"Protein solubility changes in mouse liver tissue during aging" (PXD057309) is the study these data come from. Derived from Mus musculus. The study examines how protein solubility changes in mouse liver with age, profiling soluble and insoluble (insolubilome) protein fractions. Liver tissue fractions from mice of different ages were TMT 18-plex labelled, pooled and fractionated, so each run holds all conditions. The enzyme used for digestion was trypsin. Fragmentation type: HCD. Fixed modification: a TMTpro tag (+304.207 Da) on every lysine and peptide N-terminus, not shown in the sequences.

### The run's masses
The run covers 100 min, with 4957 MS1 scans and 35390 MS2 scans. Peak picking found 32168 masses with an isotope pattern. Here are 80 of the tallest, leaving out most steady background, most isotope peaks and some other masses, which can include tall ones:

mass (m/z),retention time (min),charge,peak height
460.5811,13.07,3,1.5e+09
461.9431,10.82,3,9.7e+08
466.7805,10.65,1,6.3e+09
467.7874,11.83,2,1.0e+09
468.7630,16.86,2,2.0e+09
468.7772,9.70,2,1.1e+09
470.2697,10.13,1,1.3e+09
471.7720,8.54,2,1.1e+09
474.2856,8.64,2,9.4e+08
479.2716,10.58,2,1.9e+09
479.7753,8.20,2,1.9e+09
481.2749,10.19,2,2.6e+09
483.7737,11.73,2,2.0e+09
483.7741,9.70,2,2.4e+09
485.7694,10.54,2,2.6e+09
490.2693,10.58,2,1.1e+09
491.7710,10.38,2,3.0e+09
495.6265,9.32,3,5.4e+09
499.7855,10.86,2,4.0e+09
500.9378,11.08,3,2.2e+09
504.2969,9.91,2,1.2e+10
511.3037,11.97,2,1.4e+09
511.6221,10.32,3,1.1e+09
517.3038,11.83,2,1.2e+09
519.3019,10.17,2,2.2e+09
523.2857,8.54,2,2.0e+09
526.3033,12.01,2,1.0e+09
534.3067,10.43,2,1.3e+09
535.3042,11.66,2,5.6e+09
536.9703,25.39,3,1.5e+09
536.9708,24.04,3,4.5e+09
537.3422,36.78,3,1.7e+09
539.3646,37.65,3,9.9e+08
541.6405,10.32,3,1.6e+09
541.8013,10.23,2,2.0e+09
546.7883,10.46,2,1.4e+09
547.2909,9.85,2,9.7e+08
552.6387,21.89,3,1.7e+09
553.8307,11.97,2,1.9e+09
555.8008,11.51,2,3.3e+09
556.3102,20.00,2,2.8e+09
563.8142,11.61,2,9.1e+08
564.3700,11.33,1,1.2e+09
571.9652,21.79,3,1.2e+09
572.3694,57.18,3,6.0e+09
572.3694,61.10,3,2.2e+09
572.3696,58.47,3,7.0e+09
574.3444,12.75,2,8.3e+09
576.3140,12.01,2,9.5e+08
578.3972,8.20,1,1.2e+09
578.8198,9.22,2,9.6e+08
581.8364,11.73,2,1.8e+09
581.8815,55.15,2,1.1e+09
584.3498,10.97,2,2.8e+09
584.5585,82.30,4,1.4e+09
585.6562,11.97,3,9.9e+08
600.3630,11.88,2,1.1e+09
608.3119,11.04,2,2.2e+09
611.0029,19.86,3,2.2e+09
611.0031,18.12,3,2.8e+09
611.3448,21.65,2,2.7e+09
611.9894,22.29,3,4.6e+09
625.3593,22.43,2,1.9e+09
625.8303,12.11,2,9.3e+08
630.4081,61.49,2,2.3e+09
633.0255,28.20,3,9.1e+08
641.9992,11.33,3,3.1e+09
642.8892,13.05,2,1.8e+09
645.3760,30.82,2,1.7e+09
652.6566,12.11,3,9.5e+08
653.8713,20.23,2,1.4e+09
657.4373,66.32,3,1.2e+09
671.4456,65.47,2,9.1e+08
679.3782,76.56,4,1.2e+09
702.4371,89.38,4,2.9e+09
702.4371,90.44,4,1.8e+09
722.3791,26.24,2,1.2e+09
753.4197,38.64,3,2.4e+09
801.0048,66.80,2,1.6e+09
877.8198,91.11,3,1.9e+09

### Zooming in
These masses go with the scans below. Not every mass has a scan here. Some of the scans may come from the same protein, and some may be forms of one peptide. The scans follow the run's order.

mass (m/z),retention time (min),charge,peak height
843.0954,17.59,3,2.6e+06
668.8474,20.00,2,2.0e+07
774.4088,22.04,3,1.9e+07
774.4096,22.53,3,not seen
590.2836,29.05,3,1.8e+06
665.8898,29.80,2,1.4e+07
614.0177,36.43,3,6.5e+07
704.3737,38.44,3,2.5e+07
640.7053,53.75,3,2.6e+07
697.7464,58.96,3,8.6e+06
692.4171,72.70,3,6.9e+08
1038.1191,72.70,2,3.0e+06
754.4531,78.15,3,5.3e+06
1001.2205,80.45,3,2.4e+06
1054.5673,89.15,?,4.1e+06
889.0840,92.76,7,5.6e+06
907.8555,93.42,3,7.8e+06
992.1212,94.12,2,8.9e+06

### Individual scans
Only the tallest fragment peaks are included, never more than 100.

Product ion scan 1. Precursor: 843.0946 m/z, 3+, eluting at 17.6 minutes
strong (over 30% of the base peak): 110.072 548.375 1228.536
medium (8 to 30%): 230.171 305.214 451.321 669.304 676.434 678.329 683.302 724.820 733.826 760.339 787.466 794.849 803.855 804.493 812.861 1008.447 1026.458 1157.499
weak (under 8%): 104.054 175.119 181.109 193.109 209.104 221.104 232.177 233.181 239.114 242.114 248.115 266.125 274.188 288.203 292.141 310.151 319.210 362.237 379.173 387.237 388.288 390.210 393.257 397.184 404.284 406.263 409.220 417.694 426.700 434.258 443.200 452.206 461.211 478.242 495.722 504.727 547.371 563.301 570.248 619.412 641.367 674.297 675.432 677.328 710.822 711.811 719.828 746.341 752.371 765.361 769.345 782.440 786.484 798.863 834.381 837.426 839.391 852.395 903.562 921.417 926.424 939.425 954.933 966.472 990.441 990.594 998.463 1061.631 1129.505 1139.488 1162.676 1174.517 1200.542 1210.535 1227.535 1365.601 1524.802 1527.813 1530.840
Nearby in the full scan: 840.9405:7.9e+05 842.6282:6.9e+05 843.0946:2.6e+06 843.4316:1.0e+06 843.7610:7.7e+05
Fragment ions: 451.321 -> y1 | 548.375 -> y2 | 619.412 -> y3 | 676.434 -> y4 | 804.493 -> y5 | 903.562 -> y6 | 990.594 -> y7 | 1061.631 -> y8 | 1162.676 -> y9 | 434.258 -> b1 | 563.301 -> b2 | 678.329 -> b3 | 765.361 -> b4 | 852.395 -> b5 | 939.425 -> b6 | 1026.458 -> b7 | 1157.499 -> b8 | 1228.536 -> b9 | 1365.601 -> b10 | 683.302 -> b10(2+) | 733.826 -> b11(2+) | 769.345 -> b12(2+) | 812.861 -> b13(2+) | 926.424 -> b15(2+) | 954.933 -> b16(2+) | 787.466 -> y5-NH3 | 641.367 -> y10-H2O(2+) | 834.381 -> b5-H2O | 921.417 -> b6-H2O | 1008.447 -> b7-H2O | 1139.488 -> b8-H2O | 1210.535 -> b9-H2O | 674.297 -> b10-H2O(2+) | 724.820 -> b11-H2O(2+) | 760.339 -> b12-H2O(2+) | 803.855 -> b13-H2O(2+) | 406.263 -> a1 | 998.463 -> a7 | 1129.505 -> a8 | 1200.542 -> a9 | 837.426 -> p-NH3(3+) | 181.109 -> int(AH-CO) | 209.104 -> int(AH) | 221.104 -> int(HT-H2O) | 239.114 -> int(HT) | 292.141 -> int(AHT-H2O) | 310.151 -> int(AHT) | 397.184 -> int(HTAS) | 104.054 -> immonium M | 110.072 -> immonium H | 305.214 -> intact tag
Best match: EEDSSSSMAHTASVQGAPK [very strong, 99%]
Protein: WASH complex subunit 1 (Washc1, Q8VDD8)

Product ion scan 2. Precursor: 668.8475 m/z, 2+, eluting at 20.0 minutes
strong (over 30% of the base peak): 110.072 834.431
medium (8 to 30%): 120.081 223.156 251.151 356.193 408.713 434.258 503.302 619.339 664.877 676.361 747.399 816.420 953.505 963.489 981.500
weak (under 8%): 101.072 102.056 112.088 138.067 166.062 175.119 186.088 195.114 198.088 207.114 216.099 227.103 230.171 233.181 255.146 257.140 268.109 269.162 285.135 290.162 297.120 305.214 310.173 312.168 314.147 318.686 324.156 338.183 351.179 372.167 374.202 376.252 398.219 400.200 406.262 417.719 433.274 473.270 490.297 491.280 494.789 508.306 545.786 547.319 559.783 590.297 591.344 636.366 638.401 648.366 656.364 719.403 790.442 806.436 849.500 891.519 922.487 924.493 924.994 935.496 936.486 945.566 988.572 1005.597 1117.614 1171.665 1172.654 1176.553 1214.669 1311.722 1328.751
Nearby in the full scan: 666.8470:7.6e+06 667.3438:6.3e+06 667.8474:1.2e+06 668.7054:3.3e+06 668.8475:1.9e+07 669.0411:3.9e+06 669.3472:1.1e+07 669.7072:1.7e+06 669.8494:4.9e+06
Fragment ions: 356.193 -> y3 | 590.297 -> y5 | 434.258 -> b1 | 491.280 -> b2 | 619.339 -> b3 | 747.399 -> b4 | 834.431 -> b5 | 981.500 -> b6 | 559.783 -> b7(2+) | 338.183 -> y3-H2O | 473.270 -> b2-H2O | 816.420 -> b5-H2O | 963.489 -> b6-H2O | 406.262 -> a1 | 591.344 -> a3 | 719.403 -> a4 | 806.436 -> a5 | 953.505 -> a6 | 186.088 -> int(GQ) | 198.088 -> int(QS-H2O) | 216.099 -> int(QS) | 223.156 -> int(HL-CO) | 251.151 -> int(HL) | 257.140 -> int(FH-CO) | 285.135 -> int(FH) | 314.147 -> int(GQQ) | 372.167 -> int(SFH) | 398.219 -> int(FHL) | 101.072 -> immonium Q | 102.056 -> immonium E | 110.072 -> immonium H | 120.081 -> immonium F | 305.214 -> intact tag
Best match: EGQQSFHLS [very strong, 99%]
Protein: E3 ubiquitin-protein ligase TRIP12 (Trip12, G5E870)
Likely interfering peptide: AGGGEPPEPGGRPVLGPR, charge 3, m/z 668.71; its peaks: 175.119 -> y1 | 433.274 -> b2 | 490.297 -> b3 | 547.319 -> b4 | 638.401 -> y6 | 676.361 -> b5 | 1005.597 -> y10 | 1328.751 -> y13

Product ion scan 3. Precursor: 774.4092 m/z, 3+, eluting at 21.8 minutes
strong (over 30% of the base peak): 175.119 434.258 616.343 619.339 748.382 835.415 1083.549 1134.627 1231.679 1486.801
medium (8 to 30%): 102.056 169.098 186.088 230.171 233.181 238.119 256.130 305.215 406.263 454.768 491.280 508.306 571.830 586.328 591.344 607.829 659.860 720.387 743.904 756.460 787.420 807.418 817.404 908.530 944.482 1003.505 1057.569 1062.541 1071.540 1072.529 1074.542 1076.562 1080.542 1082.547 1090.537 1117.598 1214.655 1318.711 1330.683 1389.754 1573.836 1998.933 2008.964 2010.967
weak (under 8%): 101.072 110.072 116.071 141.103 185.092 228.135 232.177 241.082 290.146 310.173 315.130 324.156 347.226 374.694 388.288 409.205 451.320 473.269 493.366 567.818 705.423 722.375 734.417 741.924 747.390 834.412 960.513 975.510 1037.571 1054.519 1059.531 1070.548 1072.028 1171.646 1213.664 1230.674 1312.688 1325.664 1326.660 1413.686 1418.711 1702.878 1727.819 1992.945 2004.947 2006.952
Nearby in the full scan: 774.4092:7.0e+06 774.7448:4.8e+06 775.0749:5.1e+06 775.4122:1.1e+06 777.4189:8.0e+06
Fragment ions: 175.119 -> y1 | 290.146 -> y2 | 908.530 -> y4 | 454.768 -> y4(2+) | 1037.571 -> y5 | 1134.627 -> y6 | 567.818 -> y6(2+) | 1231.679 -> y7 | 616.343 -> y7(2+) | 1318.711 -> y8 | 659.860 -> y8(2+) | 1389.754 -> y9 | 1486.801 -> y10 | 743.904 -> y10(2+) | 1573.836 -> y11 | 787.420 -> y11(2+) | 1702.878 -> y12 | 944.482 -> y14(2+) | 434.258 -> b1 | 491.280 -> b2 | 619.339 -> b3 | 748.382 -> b4 | 835.415 -> b5 | 1003.505 -> b7 | 1090.537 -> b8 | 1413.686 -> b11 | 705.423 -> y3-NH3 | 1117.598 -> y6-NH3 | 1213.664 -> y7-H2O | 1214.655 -> y7-NH3 | 607.829 -> y7-NH3(2+) | 473.269 -> b2-H2O | 817.404 -> b5-H2O | 1072.529 -> b8-H2O | 406.263 -> a1 | 591.344 -> a3 | 720.387 -> a4 | 807.418 -> a5 | 975.510 -> a7 | 1062.541 -> a8 | 141.103 -> int(PA-CO) | 169.098 -> int(PA) | 185.092 -> int(SP) | 186.088 -> int(GQ) | 238.119 -> int(SPA-H2O) | 256.130 -> int(SPA) | 315.130 -> int(GQE) | 324.156 -> int(PPE) | 734.417 -> int(WKD) | 960.513 -> int(PEWKD) | 1057.569 -> int(PPEWKD) | 101.072 -> immonium Q | 102.056 -> immonium E | 305.215 -> intact tag
Best match: EGQESPASPPEWKDR [very strong, 99%]
Protein: Dimethylglycine dehydrogenase, mitochondrial (Dmgdh, Q9DBT9)

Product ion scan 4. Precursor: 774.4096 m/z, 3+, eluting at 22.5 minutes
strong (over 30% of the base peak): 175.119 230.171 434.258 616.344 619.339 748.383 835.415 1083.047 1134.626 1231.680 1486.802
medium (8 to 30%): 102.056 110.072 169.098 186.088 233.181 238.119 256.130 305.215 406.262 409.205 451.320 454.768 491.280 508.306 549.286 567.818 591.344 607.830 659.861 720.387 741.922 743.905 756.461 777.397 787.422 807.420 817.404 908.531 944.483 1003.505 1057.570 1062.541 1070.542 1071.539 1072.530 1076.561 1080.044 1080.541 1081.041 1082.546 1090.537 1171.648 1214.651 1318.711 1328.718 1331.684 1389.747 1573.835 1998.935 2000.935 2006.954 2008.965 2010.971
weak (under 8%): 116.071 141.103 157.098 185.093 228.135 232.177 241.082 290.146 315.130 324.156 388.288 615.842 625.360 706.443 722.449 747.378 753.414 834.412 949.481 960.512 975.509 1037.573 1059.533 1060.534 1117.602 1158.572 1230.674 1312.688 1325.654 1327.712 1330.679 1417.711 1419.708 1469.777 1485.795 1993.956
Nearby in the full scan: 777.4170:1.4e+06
The same precursor as scan 3. The peaks in common include scan 3's y8, y8(2+), y9, y10, y10(2+), y11, y11(2+) and y14(2+).
Fragment ions: 175.119 -> y1 | 290.146 -> y2 | 722.449 -> y3 | 908.531 -> y4 | 454.768 -> y4(2+) | 1037.573 -> y5 | 1134.626 -> y6 | 567.818 -> y6(2+) | 1231.680 -> y7 | 616.344 -> y7(2+) | 1318.711 -> y8 | 659.861 -> y8(2+) | 1389.747 -> y9 | 1486.802 -> y10 | 743.905 -> y10(2+) | 1573.835 -> y11 | 787.422 -> y11(2+) | 944.483 -> y14(2+) | 434.258 -> b1 | 491.280 -> b2 | 619.339 -> b3 | 748.383 -> b4 | 835.415 -> b5 | 1003.505 -> b7 | 1090.537 -> b8 | 1117.602 -> y6-NH3 | 1214.651 -> y7-NH3 | 607.830 -> y7-NH3(2+) | 1469.777 -> y10-NH3 | 817.404 -> b5-H2O | 1072.530 -> b8-H2O | 406.262 -> a1 | 591.344 -> a3 | 720.387 -> a4 | 807.420 -> a5 | 975.509 -> a7 | 1062.541 -> a8 | 141.103 -> int(PA-CO) | 157.098 -> int(SP-CO) | 169.098 -> int(PA) | 185.093 -> int(SP) | 186.088 -> int(GQ) | 238.119 -> int(SPA-H2O) | 256.130 -> int(SPA) | 315.130 -> int(GQE) | 324.156 -> int(PPE) | 960.512 -> int(PEWKD) | 1057.570 -> int(PPEWKD) | 102.056 -> immonium E | 305.215 -> intact tag
Best match: EGQESPASPPEWKDR [very strong, 99%]
Protein: Dimethylglycine dehydrogenase, mitochondrial (Dmgdh, Q9DBT9)

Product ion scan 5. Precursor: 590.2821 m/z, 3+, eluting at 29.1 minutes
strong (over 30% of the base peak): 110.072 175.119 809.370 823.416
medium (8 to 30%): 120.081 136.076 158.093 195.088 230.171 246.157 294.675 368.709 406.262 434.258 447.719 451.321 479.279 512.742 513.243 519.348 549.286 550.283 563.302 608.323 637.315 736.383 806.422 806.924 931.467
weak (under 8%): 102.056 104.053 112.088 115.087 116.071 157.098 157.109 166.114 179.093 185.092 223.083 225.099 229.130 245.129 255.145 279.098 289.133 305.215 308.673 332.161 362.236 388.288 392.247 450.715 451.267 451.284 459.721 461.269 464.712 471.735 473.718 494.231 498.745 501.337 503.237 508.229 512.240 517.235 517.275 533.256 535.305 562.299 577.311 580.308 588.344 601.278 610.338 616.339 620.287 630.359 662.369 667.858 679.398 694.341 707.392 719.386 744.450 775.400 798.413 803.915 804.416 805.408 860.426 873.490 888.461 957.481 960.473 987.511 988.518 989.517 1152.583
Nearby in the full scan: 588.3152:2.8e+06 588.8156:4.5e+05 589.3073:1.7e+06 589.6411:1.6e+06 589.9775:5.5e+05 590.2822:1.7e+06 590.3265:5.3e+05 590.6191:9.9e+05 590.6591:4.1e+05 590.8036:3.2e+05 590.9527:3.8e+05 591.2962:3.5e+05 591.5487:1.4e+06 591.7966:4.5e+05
Fragment ions: 175.119 -> y1 | 550.283 -> y4 | 637.315 -> y5 | 736.383 -> y6 | 823.416 -> y7 | 960.473 -> y8 | 434.258 -> b1 | 563.302 -> b2 | 694.341 -> b3 | 809.370 -> b4 | 473.718 -> b5(2+) | 517.235 -> b6(2+) | 157.109 -> y1-H2O | 158.093 -> y1-NH3 | 289.133 -> y2-NH3 | 533.256 -> y4-NH3 | 620.287 -> y5-NH3 | 805.408 -> y7-H2O | 471.735 -> y8-H2O(2+) | 464.712 -> b5-H2O(2+) | 508.229 -> b6-H2O(2+) | 601.278 -> b8-H2O(2+) | 406.262 -> a1 | 535.305 -> a2 | 157.098 -> int(SP-CO) | 185.092 -> int(SP) | 225.099 -> int(HS) | 245.129 -> int(PF) | 332.161 -> int(SPF) | 102.056 -> immonium E | 104.053 -> immonium M | 110.072 -> immonium H | 112.088 -> immonium R-NH3 | 120.081 -> immonium F | 305.215 -> intact tag
Best match: EEMDHSVSPFMR [very strong, 99%]
Protein: Sulfotransferase 1 family member D1 (Sult1d1, Q3UZZ6)
Likely interfering peptide: SSHYDELLAAEAR, charge 3, m/z 589.31; its peaks: 246.157 -> y2 | 479.279 -> b2 | 517.275 -> y5 | 616.339 -> b3 | 630.359 -> y6 | 987.511 -> y9

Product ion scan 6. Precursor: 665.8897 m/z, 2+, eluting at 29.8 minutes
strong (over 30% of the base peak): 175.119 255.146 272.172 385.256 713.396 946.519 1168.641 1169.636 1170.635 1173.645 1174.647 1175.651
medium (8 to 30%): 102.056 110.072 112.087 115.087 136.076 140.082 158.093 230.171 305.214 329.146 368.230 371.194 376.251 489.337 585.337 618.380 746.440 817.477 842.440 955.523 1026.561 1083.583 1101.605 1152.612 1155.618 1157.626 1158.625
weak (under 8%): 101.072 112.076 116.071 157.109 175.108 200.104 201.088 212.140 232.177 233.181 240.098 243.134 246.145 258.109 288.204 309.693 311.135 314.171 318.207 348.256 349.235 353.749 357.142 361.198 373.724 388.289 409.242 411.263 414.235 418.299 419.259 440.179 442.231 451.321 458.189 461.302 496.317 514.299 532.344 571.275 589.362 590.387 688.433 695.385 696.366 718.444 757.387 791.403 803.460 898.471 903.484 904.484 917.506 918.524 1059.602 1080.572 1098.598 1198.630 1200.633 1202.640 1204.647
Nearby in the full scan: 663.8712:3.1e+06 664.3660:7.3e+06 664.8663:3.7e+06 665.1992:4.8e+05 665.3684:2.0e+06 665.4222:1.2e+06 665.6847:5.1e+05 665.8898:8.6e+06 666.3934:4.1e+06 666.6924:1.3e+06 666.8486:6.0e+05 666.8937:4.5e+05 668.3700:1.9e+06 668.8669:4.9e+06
Fragment ions: 175.119 -> y1 | 272.172 -> y2 | 385.256 -> y3 | 514.299 -> y4 | 585.337 -> y5 | 713.396 -> y6 | 842.440 -> y7 | 955.523 -> y8 | 376.251 -> b1 | 489.337 -> b2 | 618.380 -> b3 | 746.440 -> b4 | 817.477 -> b5 | 946.519 -> b6 | 1059.602 -> b7 | 157.109 -> y1-H2O | 158.093 -> y1-NH3 | 255.146 -> y2-NH3 | 368.230 -> y3-NH3 | 695.385 -> y6-H2O | 696.366 -> y6-NH3 | 348.256 -> a1 | 590.387 -> a3 | 718.444 -> a4 | 918.524 -> a6 | 311.135 -> int(EQA-H2O) | 314.171 -> int(AEL) | 329.146 -> int(EQA) | 371.194 -> int(LEQ) | 442.231 -> int(LEQA) | 458.189 -> int(EQAE) | 101.072 -> immonium Q | 102.056 -> immonium E | 112.087 -> immonium R-NH3 | 305.214 -> intact tag
Best match: ALEQAELPR [very strong, 99%]
Protein: Out at first protein homolog (Oaf, Q8QZR4)

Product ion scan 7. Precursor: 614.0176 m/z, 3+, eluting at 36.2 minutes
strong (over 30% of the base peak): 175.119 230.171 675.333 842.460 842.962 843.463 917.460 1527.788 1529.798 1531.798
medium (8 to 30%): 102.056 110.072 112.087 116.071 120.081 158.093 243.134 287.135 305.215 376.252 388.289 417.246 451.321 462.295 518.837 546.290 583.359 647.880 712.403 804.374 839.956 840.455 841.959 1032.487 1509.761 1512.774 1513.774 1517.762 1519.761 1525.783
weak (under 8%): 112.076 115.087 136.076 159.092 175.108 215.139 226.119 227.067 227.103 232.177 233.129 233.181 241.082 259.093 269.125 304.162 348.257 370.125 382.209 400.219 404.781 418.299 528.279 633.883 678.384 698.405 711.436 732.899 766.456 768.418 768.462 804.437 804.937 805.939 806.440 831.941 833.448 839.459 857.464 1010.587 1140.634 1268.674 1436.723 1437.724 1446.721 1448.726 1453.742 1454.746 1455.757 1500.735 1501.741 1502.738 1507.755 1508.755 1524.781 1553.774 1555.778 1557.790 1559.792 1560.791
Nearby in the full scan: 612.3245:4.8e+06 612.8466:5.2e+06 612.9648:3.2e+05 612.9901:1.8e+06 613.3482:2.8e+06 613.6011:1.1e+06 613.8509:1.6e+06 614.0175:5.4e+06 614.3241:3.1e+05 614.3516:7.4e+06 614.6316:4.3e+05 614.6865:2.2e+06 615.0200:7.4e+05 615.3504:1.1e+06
Fragment ions: 175.119 -> y1 | 304.162 -> y2 | 417.246 -> y3 | 546.290 -> y4 | 675.333 -> y5 | 804.374 -> y6 | 917.460 -> y7 | 1032.487 -> y8 | 732.899 -> y9(2+) | 376.252 -> b1 | 404.781 -> b2(2+) | 462.295 -> b3(2+) | 518.837 -> b4(2+) | 583.359 -> b5(2+) | 647.880 -> b6(2+) | 712.403 -> b7(2+) | 158.093 -> y1-NH3 | 287.135 -> y2-NH3 | 400.219 -> y3-NH3 | 528.279 -> y4-H2O | 348.257 -> a1 | 102.056 -> immonium E | 112.087 -> immonium R-NH3 | 305.215 -> intact tag
Best match: AKDLEEELER [very strong, 99%]
Protein: Melanoma inhibitory activity protein 2 (Mia2, Q91ZV0)

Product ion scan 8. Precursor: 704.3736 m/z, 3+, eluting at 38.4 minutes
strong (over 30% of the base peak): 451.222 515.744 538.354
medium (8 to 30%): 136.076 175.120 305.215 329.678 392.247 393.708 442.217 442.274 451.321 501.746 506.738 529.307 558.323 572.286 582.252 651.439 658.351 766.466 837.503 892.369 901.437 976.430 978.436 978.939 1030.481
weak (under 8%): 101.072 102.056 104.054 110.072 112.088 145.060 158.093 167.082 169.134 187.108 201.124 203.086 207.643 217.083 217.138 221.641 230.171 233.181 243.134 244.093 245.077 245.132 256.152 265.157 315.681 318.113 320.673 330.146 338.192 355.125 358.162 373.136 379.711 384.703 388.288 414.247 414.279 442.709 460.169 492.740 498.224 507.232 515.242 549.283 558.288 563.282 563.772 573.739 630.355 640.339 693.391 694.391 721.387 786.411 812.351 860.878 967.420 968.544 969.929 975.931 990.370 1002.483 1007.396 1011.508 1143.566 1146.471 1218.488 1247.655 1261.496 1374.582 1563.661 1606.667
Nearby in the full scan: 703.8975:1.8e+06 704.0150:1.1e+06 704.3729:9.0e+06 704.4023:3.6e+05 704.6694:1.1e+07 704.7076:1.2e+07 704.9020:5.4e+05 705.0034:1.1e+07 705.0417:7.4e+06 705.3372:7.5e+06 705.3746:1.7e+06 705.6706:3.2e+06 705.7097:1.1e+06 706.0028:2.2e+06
Fragment ions: 451.321 -> y1 | 538.354 -> y2 | 651.439 -> y3 | 766.466 -> y4 | 837.503 -> y5 | 968.544 -> y6 | 442.274 -> b1 | 221.641 -> b1(2+) | 529.307 -> b2 | 265.157 -> b2(2+) | 658.351 -> b3 | 329.678 -> b3(2+) | 786.411 -> b4 | 393.708 -> b4(2+) | 901.437 -> b5 | 451.222 -> b5(2+) | 1030.481 -> b6 | 515.744 -> b6(2+) | 1143.566 -> b7 | 572.286 -> b7(2+) | 256.152 -> b2-H2O(2+) | 640.339 -> b3-H2O | 320.673 -> b3-H2O(2+) | 384.703 -> b4-H2O(2+) | 442.217 -> b5-H2O(2+) | 442.709 -> b5-NH3(2+) | 506.738 -> b6-H2O(2+) | 507.232 -> b6-NH3(2+) | 563.282 -> b7-H2O(2+) | 563.772 -> b7-NH3(2+) | 414.279 -> a1 | 630.355 -> a3 | 1002.483 -> a6 | 201.124 -> int(IS) | 203.086 -> int(MA) | 217.083 -> int(SE) | 217.138 -> int(LM-CO) | 243.134 -> int(EL) | 244.093 -> int(QD) | 245.077 -> int(DE) | 245.132 -> int(LM) | 318.113 -> int(MAD) | 355.125 -> int(EQD-H2O) | 358.162 -> int(DEL) | 373.136 -> int(EQD) | 460.169 -> int(SEQD) | 101.072 -> immonium Q | 102.056 -> immonium E | 104.054 -> immonium M | 110.072 -> immonium H | 305.215 -> intact tag
Best match: HSEQDELMADISK [very strong, 99%]
Protein: Melanoma inhibitory activity protein 2 (Mia2, Q91ZV0)

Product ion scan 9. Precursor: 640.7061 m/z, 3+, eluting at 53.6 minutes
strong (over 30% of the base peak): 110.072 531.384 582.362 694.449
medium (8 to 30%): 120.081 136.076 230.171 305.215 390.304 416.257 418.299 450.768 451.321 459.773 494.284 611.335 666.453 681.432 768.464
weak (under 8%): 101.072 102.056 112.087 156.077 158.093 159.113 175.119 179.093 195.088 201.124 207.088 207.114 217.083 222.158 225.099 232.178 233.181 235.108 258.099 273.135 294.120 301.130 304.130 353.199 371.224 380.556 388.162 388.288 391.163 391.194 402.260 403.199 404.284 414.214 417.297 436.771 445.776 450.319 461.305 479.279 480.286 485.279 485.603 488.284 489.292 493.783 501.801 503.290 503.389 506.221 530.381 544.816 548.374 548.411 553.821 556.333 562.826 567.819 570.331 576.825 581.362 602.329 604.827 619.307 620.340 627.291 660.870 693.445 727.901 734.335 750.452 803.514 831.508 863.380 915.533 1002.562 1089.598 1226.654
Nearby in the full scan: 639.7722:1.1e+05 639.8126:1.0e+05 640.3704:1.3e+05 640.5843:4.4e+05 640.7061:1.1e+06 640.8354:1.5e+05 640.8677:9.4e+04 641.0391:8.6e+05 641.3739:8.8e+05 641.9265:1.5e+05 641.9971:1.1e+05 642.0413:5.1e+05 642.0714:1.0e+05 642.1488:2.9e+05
Fragment ions: 451.321 -> y1 | 582.362 -> y2 | 681.432 -> y3 | 768.464 -> y4 | 915.533 -> y5 | 1002.562 -> y6 | 1089.598 -> y7 | 1226.654 -> y8 | 418.299 -> b1 | 531.384 -> b2 | 694.449 -> b3 | 831.508 -> b4 | 416.257 -> b4(2+) | 459.773 -> b5(2+) | 503.290 -> b6(2+) | 576.825 -> b7(2+) | 620.340 -> b8(2+) | 750.452 -> y4-H2O | 604.827 -> y8-H2O(2+) | 450.768 -> b5-H2O(2+) | 494.284 -> b6-H2O(2+) | 567.819 -> b7-H2O(2+) | 611.335 -> b8-H2O(2+) | 660.870 -> b9-H2O(2+) | 390.304 -> a1 | 503.389 -> a2 | 666.453 -> a3 | 803.514 -> a4 | 207.088 -> int(HS-H2O) | 207.114 -> int(SF-CO) | 225.099 -> int(HS) | 235.108 -> int(SF) | 273.135 -> int(YH-CO) | 301.130 -> int(YH) | 388.162 -> int(YHS) | 414.214 -> int(LYH) | 110.072 -> immonium H | 120.081 -> immonium F | 136.076 -> immonium Y | 305.215 -> intact tag
Best match: ILYHSSFSVMK [very strong, 99%]
Protein: Sulfotransferase 1 family member D1 (Sult1d1, Q3UZZ6)

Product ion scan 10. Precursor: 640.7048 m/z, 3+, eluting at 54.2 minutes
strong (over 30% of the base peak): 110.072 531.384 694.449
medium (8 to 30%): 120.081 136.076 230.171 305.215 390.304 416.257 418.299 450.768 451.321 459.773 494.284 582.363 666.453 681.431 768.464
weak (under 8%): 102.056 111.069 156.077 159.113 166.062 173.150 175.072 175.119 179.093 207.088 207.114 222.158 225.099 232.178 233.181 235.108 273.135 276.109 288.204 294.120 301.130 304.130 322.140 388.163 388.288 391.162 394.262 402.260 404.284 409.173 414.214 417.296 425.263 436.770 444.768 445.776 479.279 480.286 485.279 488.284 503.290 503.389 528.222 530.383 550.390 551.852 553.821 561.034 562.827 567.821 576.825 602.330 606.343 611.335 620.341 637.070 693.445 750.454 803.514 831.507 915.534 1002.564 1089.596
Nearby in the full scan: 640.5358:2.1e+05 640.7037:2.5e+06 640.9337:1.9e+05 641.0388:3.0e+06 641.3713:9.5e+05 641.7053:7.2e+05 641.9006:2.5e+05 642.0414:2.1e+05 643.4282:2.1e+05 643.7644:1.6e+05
The same precursor as scan 9. The peaks in common include that scan's b8(2+), y1, y2, y3, y4, y5, y6 and y7.
Fragment ions: 451.321 -> y1 | 582.363 -> y2 | 681.431 -> y3 | 768.464 -> y4 | 915.534 -> y5 | 1002.564 -> y6 | 1089.596 -> y7 | 418.299 -> b1 | 531.384 -> b2 | 694.449 -> b3 | 831.507 -> b4 | 416.257 -> b4(2+) | 459.773 -> b5(2+) | 503.290 -> b6(2+) | 576.825 -> b7(2+) | 620.341 -> b8(2+) | 750.454 -> y4-H2O | 450.768 -> b5-H2O(2+) | 494.284 -> b6-H2O(2+) | 567.821 -> b7-H2O(2+) | 611.335 -> b8-H2O(2+) | 390.304 -> a1 | 503.389 -> a2 | 666.453 -> a3 | 803.514 -> a4 | 175.072 -> int(SS) | 207.088 -> int(HS-H2O) | 207.114 -> int(SF-CO) | 225.099 -> int(HS) | 235.108 -> int(SF) | 273.135 -> int(YH-CO) | 301.130 -> int(YH) | 304.130 -> int(SSF-H2O) | 322.140 -> int(SSF) | 388.163 -> int(YHS) | 409.173 -> int(SSFS) | 414.214 -> int(LYH) | 110.072 -> immonium H | 120.081 -> immonium F | 136.076 -> immonium Y | 305.215 -> intact tag
Best match: ILYHSSFSVMK [very strong, 99%]
Protein: Sulfotransferase 1 family member D1 (Sult1d1, Q3UZZ6)

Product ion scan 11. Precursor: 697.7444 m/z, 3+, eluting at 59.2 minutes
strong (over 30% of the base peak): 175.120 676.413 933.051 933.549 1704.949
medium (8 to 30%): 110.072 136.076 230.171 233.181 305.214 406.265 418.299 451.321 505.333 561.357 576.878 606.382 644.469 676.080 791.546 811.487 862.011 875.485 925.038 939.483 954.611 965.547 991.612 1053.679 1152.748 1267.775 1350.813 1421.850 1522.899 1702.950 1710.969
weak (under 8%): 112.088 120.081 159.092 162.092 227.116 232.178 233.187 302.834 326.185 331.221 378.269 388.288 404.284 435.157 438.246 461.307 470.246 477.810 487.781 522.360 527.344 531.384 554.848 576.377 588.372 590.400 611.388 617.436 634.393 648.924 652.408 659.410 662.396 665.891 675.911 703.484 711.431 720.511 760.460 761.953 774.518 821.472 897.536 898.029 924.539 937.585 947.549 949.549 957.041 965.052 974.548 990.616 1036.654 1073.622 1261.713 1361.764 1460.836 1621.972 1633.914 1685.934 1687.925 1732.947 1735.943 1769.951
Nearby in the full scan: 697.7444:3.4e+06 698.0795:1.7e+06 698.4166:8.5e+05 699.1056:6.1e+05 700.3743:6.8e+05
Fragment ions: 175.120 -> y1 | 720.511 -> y3 | 791.546 -> y4 | 954.611 -> y5 | 477.810 -> y5(2+) | 1053.679 -> y6 | 527.344 -> y6(2+) | 1152.748 -> y7 | 576.878 -> y7(2+) | 1267.775 -> y8 | 634.393 -> y8(2+) | 406.265 -> b1 | 505.333 -> b2 | 606.382 -> b3 | 939.483 -> b6 | 590.400 -> y2-NH3 | 703.484 -> y3-NH3 | 774.518 -> y4-NH3 | 937.585 -> y5-NH3 | 1036.654 -> y6-NH3 | 1350.813 -> y9-CH4SO | 1421.850 -> y10-CH4SO | 1522.899 -> y11-CH4SO | 1621.972 -> y12-CH4SO | 588.372 -> b3-H2O | 659.410 -> b4-H2O | 760.460 -> b5-CH4SO | 875.485 -> b6-CH4SO | 974.548 -> b7-CH4SO | 1073.622 -> b8-CH4SO | 378.269 -> a1 | 676.413 -> p-CH4SO(3+) | 435.157 -> int(TAM[+15.9949]D) | 617.436 -> int(ALK) | 112.088 -> immonium R-NH3 | 136.076 -> immonium Y | 305.214 -> intact tag
Best match: TVTAM[+15.9949]DVVYALKR [very strong, 99%]
Protein: Histone H4 (H4c1, P62806)

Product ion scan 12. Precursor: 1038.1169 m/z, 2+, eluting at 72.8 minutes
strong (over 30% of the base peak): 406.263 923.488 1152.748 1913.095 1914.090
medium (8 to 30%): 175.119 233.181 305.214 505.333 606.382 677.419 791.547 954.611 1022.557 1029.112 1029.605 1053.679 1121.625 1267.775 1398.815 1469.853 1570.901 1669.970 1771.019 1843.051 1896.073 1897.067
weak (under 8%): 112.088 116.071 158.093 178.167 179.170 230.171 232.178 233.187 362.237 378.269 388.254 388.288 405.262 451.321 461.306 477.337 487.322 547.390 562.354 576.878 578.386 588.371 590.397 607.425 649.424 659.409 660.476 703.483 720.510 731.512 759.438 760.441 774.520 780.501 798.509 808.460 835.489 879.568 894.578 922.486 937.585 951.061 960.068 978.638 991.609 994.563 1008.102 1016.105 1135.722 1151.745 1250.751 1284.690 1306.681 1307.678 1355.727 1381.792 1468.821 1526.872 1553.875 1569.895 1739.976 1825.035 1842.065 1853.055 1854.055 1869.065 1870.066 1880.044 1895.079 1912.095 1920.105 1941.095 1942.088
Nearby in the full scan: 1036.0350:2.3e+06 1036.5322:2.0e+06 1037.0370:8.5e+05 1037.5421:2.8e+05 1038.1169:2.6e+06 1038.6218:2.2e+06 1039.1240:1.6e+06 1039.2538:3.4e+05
Compared with scan 11, this peptide measures about 15.99 Da lighter. Recurring here: that scan's y1, y3, y4, y5, y6, y7, y7(2+) and y8. Moved by the same mass: scan 11's b6 to 923.488.
Fragment ions: 175.119 -> y1 | 607.425 -> y2 | 720.510 -> y3 | 791.547 -> y4 | 954.611 -> y5 | 1053.679 -> y6 | 1152.748 -> y7 | 576.878 -> y7(2+) | 1267.775 -> y8 | 1398.815 -> y9 | 1469.853 -> y10 | 1570.901 -> y11 | 1669.970 -> y12 | 835.489 -> y12(2+) | 406.263 -> b1 | 505.333 -> b2 | 606.382 -> b3 | 677.419 -> b4 | 808.460 -> b5 | 923.488 -> b6 | 1022.557 -> b7 | 1121.625 -> b8 | 1284.690 -> b9 | 1355.727 -> b10 | 1468.821 -> b11 | 951.061 -> b12(2+) | 158.093 -> y1-NH3 | 590.397 -> y2-NH3 | 703.483 -> y3-NH3 | 774.520 -> y4-NH3 | 937.585 -> y5-NH3 | 1135.722 -> y7-NH3 | 1250.751 -> y8-NH3 | 1381.792 -> y9-NH3 | 1553.875 -> y11-NH3 | 487.322 -> b2-H2O | 588.371 -> b3-H2O | 659.409 -> b4-H2O | 378.269 -> a1 | 477.337 -> a2 | 578.386 -> a3 | 649.424 -> a4 | 994.563 -> a7 | 1029.112 -> p-H2O(2+) | 1029.605 -> p-NH3(2+) | 780.501 -> int(YALK) | 112.088 -> immonium R-NH3 | 305.214 -> intact tag
Best match: TVTAMDVVYALKR [very strong, 99%]
Protein: Histone H4 (H4c1, P62806)

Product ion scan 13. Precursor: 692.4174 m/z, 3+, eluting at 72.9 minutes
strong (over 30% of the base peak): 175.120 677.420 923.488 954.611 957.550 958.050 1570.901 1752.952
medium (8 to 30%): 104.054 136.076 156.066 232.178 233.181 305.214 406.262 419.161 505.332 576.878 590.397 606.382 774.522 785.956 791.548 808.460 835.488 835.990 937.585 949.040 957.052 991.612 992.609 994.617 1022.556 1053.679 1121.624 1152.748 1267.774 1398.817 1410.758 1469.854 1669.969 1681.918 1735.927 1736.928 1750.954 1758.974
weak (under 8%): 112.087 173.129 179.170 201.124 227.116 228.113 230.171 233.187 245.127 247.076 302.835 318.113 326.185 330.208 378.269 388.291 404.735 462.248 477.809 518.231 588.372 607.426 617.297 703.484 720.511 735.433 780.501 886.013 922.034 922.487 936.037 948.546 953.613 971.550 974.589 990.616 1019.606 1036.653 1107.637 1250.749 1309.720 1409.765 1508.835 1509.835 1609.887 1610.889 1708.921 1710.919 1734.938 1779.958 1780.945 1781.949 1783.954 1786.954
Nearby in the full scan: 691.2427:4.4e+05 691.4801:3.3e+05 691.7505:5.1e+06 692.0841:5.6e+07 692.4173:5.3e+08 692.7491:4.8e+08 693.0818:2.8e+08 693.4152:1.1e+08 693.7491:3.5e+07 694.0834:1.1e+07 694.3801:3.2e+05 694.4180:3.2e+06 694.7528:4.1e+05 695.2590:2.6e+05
Same neutral mass as scan 12, in a different charge state and at about the same time. Shared peaks include that scan's y7, y7(2+), y8, y9, y10, y11, y12 and y12(2+).
Fragment ions: 175.120 -> y1 | 607.426 -> y2 | 720.511 -> y3 | 791.548 -> y4 | 954.611 -> y5 | 477.809 -> y5(2+) | 1053.679 -> y6 | 1152.748 -> y7 | 576.878 -> y7(2+) | 1267.774 -> y8 | 1398.817 -> y9 | 1469.854 -> y10 | 735.433 -> y10(2+) | 1570.901 -> y11 | 785.956 -> y11(2+) | 1669.969 -> y12 | 835.488 -> y12(2+) | 406.262 -> b1 | 505.332 -> b2 | 606.382 -> b3 | 677.420 -> b4 | 808.460 -> b5 | 923.488 -> b6 | 1022.556 -> b7 | 1121.624 -> b8 | 590.397 -> y2-NH3 | 703.484 -> y3-NH3 | 774.522 -> y4-NH3 | 937.585 -> y5-NH3 | 1036.653 -> y6-NH3 | 1250.749 -> y8-NH3 | 588.372 -> b3-H2O | 378.269 -> a1 | 173.129 -> int(VT-CO) | 201.124 -> int(VT) | 247.076 -> int(MD) | 318.113 -> int(AMD) | 419.161 -> int(TAMD) | 780.501 -> int(YALK) | 104.054 -> immonium M | 112.087 -> immonium R-NH3 | 136.076 -> immonium Y | 305.214 -> intact tag | 835.990 -> y12(2+) iso1
Best match: TVTAMDVVYALKR [very strong, 99%]
Protein: Histone H4 (H4c1, P62806)

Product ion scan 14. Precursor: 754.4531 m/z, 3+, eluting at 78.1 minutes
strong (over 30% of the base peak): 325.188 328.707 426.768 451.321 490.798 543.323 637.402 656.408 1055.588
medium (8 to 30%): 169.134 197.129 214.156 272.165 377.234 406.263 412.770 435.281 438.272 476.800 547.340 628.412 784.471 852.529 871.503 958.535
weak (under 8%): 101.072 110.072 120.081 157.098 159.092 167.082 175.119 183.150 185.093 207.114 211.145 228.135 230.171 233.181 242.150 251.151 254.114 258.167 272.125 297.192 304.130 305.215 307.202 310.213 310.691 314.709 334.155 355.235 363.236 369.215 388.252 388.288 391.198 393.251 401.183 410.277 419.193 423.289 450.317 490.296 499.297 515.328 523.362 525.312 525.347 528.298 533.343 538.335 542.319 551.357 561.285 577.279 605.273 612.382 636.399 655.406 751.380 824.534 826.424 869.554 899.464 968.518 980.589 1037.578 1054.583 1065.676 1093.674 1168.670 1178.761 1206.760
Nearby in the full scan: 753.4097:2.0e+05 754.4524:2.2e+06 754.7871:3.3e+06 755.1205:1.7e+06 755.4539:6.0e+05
Fragment ions: 451.321 -> y1 | 637.402 -> y2 | 784.471 -> y3 | 871.503 -> y4 | 958.535 -> y5 | 1055.588 -> y6 | 528.298 -> y6(2+) | 1168.670 -> y7 | 406.263 -> b1 | 543.323 -> b2 | 272.165 -> b2(2+) | 656.408 -> b3 | 328.707 -> b3(2+) | 377.234 -> b4(2+) | 852.529 -> b5 | 426.768 -> b5(2+) | 980.589 -> b6 | 490.798 -> b6(2+) | 1093.674 -> b7 | 547.340 -> b7(2+) | 1206.760 -> b8 | 310.691 -> y2-NH3(2+) | 1037.578 -> y6-H2O | 525.312 -> b2-H2O | 538.335 -> b7-H2O(2+) | 515.328 -> a2 | 628.412 -> a3 | 824.534 -> a5 | 1065.676 -> a7 | 1178.761 -> a8 | 157.098 -> int(PS-CO) | 167.082 -> int(PS-H2O) | 169.134 -> int(PV-CO) | 183.150 -> int(LP-CO) | 185.093 -> int(PS) | 197.129 -> int(PV) | 211.145 -> int(LP) | 214.156 -> int(QL-CO) | 228.135 -> int(VQ) | 242.150 -> int(QL) | 251.151 -> int(HL) | 254.114 -> int(PSS-H2O) | 272.125 -> int(PSS) | 310.213 -> int(LPV) | 325.188 -> int(PVQ) | 334.155 -> int(FW) | 355.235 -> int(QLL) | 419.193 -> int(PSSF) | 438.272 -> int(LPVQ) | 551.357 -> int(PVQLL) | 605.273 -> int(PSSFW) | 101.072 -> immonium Q | 110.072 -> immonium H | 120.081 -> immonium F | 159.092 -> immonium W | 305.215 -> intact tag
Best match: THLPVQLLPSSFWK [very strong, 99%]
Protein: Sulfotransferase 1 family member D1 (Sult1d1, Q3UZZ6)

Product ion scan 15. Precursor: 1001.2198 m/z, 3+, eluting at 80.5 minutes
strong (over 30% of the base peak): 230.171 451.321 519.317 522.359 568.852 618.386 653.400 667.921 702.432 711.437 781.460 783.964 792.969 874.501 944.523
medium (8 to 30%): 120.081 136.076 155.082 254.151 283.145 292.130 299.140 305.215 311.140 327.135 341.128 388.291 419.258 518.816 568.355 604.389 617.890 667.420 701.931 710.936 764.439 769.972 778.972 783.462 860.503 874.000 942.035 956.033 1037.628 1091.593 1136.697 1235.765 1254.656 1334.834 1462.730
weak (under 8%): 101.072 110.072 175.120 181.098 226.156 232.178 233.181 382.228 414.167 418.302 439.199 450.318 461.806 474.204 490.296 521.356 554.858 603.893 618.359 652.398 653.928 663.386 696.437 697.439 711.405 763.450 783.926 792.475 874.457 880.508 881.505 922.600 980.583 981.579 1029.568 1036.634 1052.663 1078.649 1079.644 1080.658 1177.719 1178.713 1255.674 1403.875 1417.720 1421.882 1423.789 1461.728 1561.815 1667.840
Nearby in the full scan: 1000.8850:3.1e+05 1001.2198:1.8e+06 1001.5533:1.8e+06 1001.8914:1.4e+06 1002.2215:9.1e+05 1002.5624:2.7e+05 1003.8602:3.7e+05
Fragment ions: 451.321 -> y1 | 522.359 -> y2 | 653.400 -> y3 | 781.460 -> y4 | 944.523 -> y5 | 1091.593 -> y6 | 1254.656 -> y7 | 1417.720 -> y8 | 419.258 -> b1 | 490.296 -> b2 | 922.600 -> b3 | 461.806 -> b3(2+) | 1037.628 -> b4 | 519.317 -> b4(2+) | 1136.697 -> b5 | 568.852 -> b5(2+) | 1235.765 -> b6 | 618.386 -> b6(2+) | 1334.834 -> b7 | 667.921 -> b7(2+) | 711.437 -> b8(2+) | 792.969 -> b9(2+) | 874.501 -> b10(2+) | 956.033 -> b11(2+) | 1029.568 -> b12(2+) | 763.450 -> y4-H2O | 764.439 -> y4-NH3 | 702.432 -> b8-H2O(2+) | 783.964 -> b9-H2O(2+) | 283.145 -> int(YF-CO) | 292.130 -> int(YQ) | 299.140 -> int(YY-CO) | 311.140 -> int(YF) | 327.135 -> int(YY) | 414.167 -> int(SYY) | 439.199 -> int(FYQ) | 474.204 -> int(YYF) | 101.072 -> immonium Q | 120.081 -> immonium F | 136.076 -> immonium Y | 305.215 -> intact tag
Best match: NAKDVVVSYYYFYQMAK [very strong, 99%]
Protein: Sulfotransferase 1 family member D1 (Sult1d1, Q3UZZ6)

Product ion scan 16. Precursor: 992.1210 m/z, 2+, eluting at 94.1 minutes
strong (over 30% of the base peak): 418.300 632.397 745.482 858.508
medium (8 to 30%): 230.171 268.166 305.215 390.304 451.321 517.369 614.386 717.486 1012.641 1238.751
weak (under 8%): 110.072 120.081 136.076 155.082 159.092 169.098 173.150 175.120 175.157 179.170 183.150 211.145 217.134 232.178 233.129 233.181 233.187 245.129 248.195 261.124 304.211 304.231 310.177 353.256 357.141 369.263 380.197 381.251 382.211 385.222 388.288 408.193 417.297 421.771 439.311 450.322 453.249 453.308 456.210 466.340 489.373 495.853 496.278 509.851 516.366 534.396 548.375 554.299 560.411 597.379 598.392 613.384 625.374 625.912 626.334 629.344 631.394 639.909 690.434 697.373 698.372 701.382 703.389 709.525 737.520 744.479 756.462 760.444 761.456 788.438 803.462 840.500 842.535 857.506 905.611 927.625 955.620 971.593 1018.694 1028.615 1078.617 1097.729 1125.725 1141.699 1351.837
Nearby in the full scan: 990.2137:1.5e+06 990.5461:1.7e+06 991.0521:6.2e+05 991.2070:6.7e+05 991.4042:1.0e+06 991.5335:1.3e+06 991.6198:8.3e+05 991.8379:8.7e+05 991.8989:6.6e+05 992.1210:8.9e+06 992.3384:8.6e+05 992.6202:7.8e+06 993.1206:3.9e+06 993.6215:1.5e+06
Fragment ions: 451.321 -> y1 | 614.386 -> y2 | 761.456 -> y3 | 858.508 -> y4 | 971.593 -> y5 | 1028.615 -> y6 | 1141.699 -> y7 | 1238.751 -> y8 | 1351.837 -> y9 | 418.300 -> b1 | 517.369 -> b2 | 632.397 -> b3 | 745.482 -> b4 | 842.535 -> b5 | 955.620 -> b6 | 1012.641 -> b7 | 1125.725 -> b8 | 840.500 -> y4-H2O | 390.304 -> a1 | 489.373 -> a2 | 717.486 -> a4 | 927.625 -> a6 | 1097.729 -> a8 | 183.150 -> int(LP-CO) | 211.145 -> int(LP) | 217.134 -> int(PF-CO) | 245.129 -> int(PF) | 268.166 -> int(PLG) | 381.251 -> int(LPLG) | 408.193 -> int(PFY) | 625.374 -> int(PLGLPF) | 120.081 -> immonium F | 136.076 -> immonium Y | 305.215 -> intact tag
Best match: LVDLPLGLPFYK [very strong, 99%]
Protein: E3 ubiquitin-protein ligase TRIP12 (Trip12, G5E870)

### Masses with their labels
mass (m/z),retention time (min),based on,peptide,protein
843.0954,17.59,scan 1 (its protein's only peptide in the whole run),EEDSSSSMAHTASVQGAPK,Washc1 (rests on one peptide)
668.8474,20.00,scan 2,EGQQSFHLS,Trip12
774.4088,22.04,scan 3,EGQESPASPPEWKDR,Dmgdh
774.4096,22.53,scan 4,EGQESPASPPEWKDR,Dmgdh
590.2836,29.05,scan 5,EEMDHSVSPFMR,Sult1d1
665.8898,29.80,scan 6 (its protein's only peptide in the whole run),ALEQAELPR,Oaf (rests on one peptide)
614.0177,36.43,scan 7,AKDLEEELER,Mia2
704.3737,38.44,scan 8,HSEQDELMADISK,Mia2
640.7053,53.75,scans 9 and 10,ILYHSSFSVMK,Sult1d1
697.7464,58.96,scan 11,TVTAM[+15.9949]DVVYALKR,H4c1
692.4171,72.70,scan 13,TVTAMDVVYALKR,H4c1
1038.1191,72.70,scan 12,TVTAMDVVYALKR,H4c1
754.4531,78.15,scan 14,THLPVQLLPSSFWK,Sult1d1
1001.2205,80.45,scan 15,NAKDVVVSYYYFYQMAK,Sult1d1
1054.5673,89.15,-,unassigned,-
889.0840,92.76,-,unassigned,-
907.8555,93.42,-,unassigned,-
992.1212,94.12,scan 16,LVDLPLGLPFYK,Trip12

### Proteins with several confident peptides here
- Scans 2 and 16: 2 peptides of E3 ubiquitin-protein ligase TRIP12 (Trip12, G5E870). These scans cover residues 1746-1757 and 2017-2025 of its 2025 residues.
- Scans 5, 9, 10, 14 and 15: 4 peptides of Sulfotransferase 1 family member D1 (Sult1d1, Q3UZZ6). These scans cover residues 107-120, 131-147, 223-233 and 246-257 of its 295 residues.
- Scans 7 and 8: 2 peptides of Melanoma inhibitory activity protein 2 (Mia2, Q91ZV0). These scans cover residues 756-768 and 1030-1039 of its 1396 residues.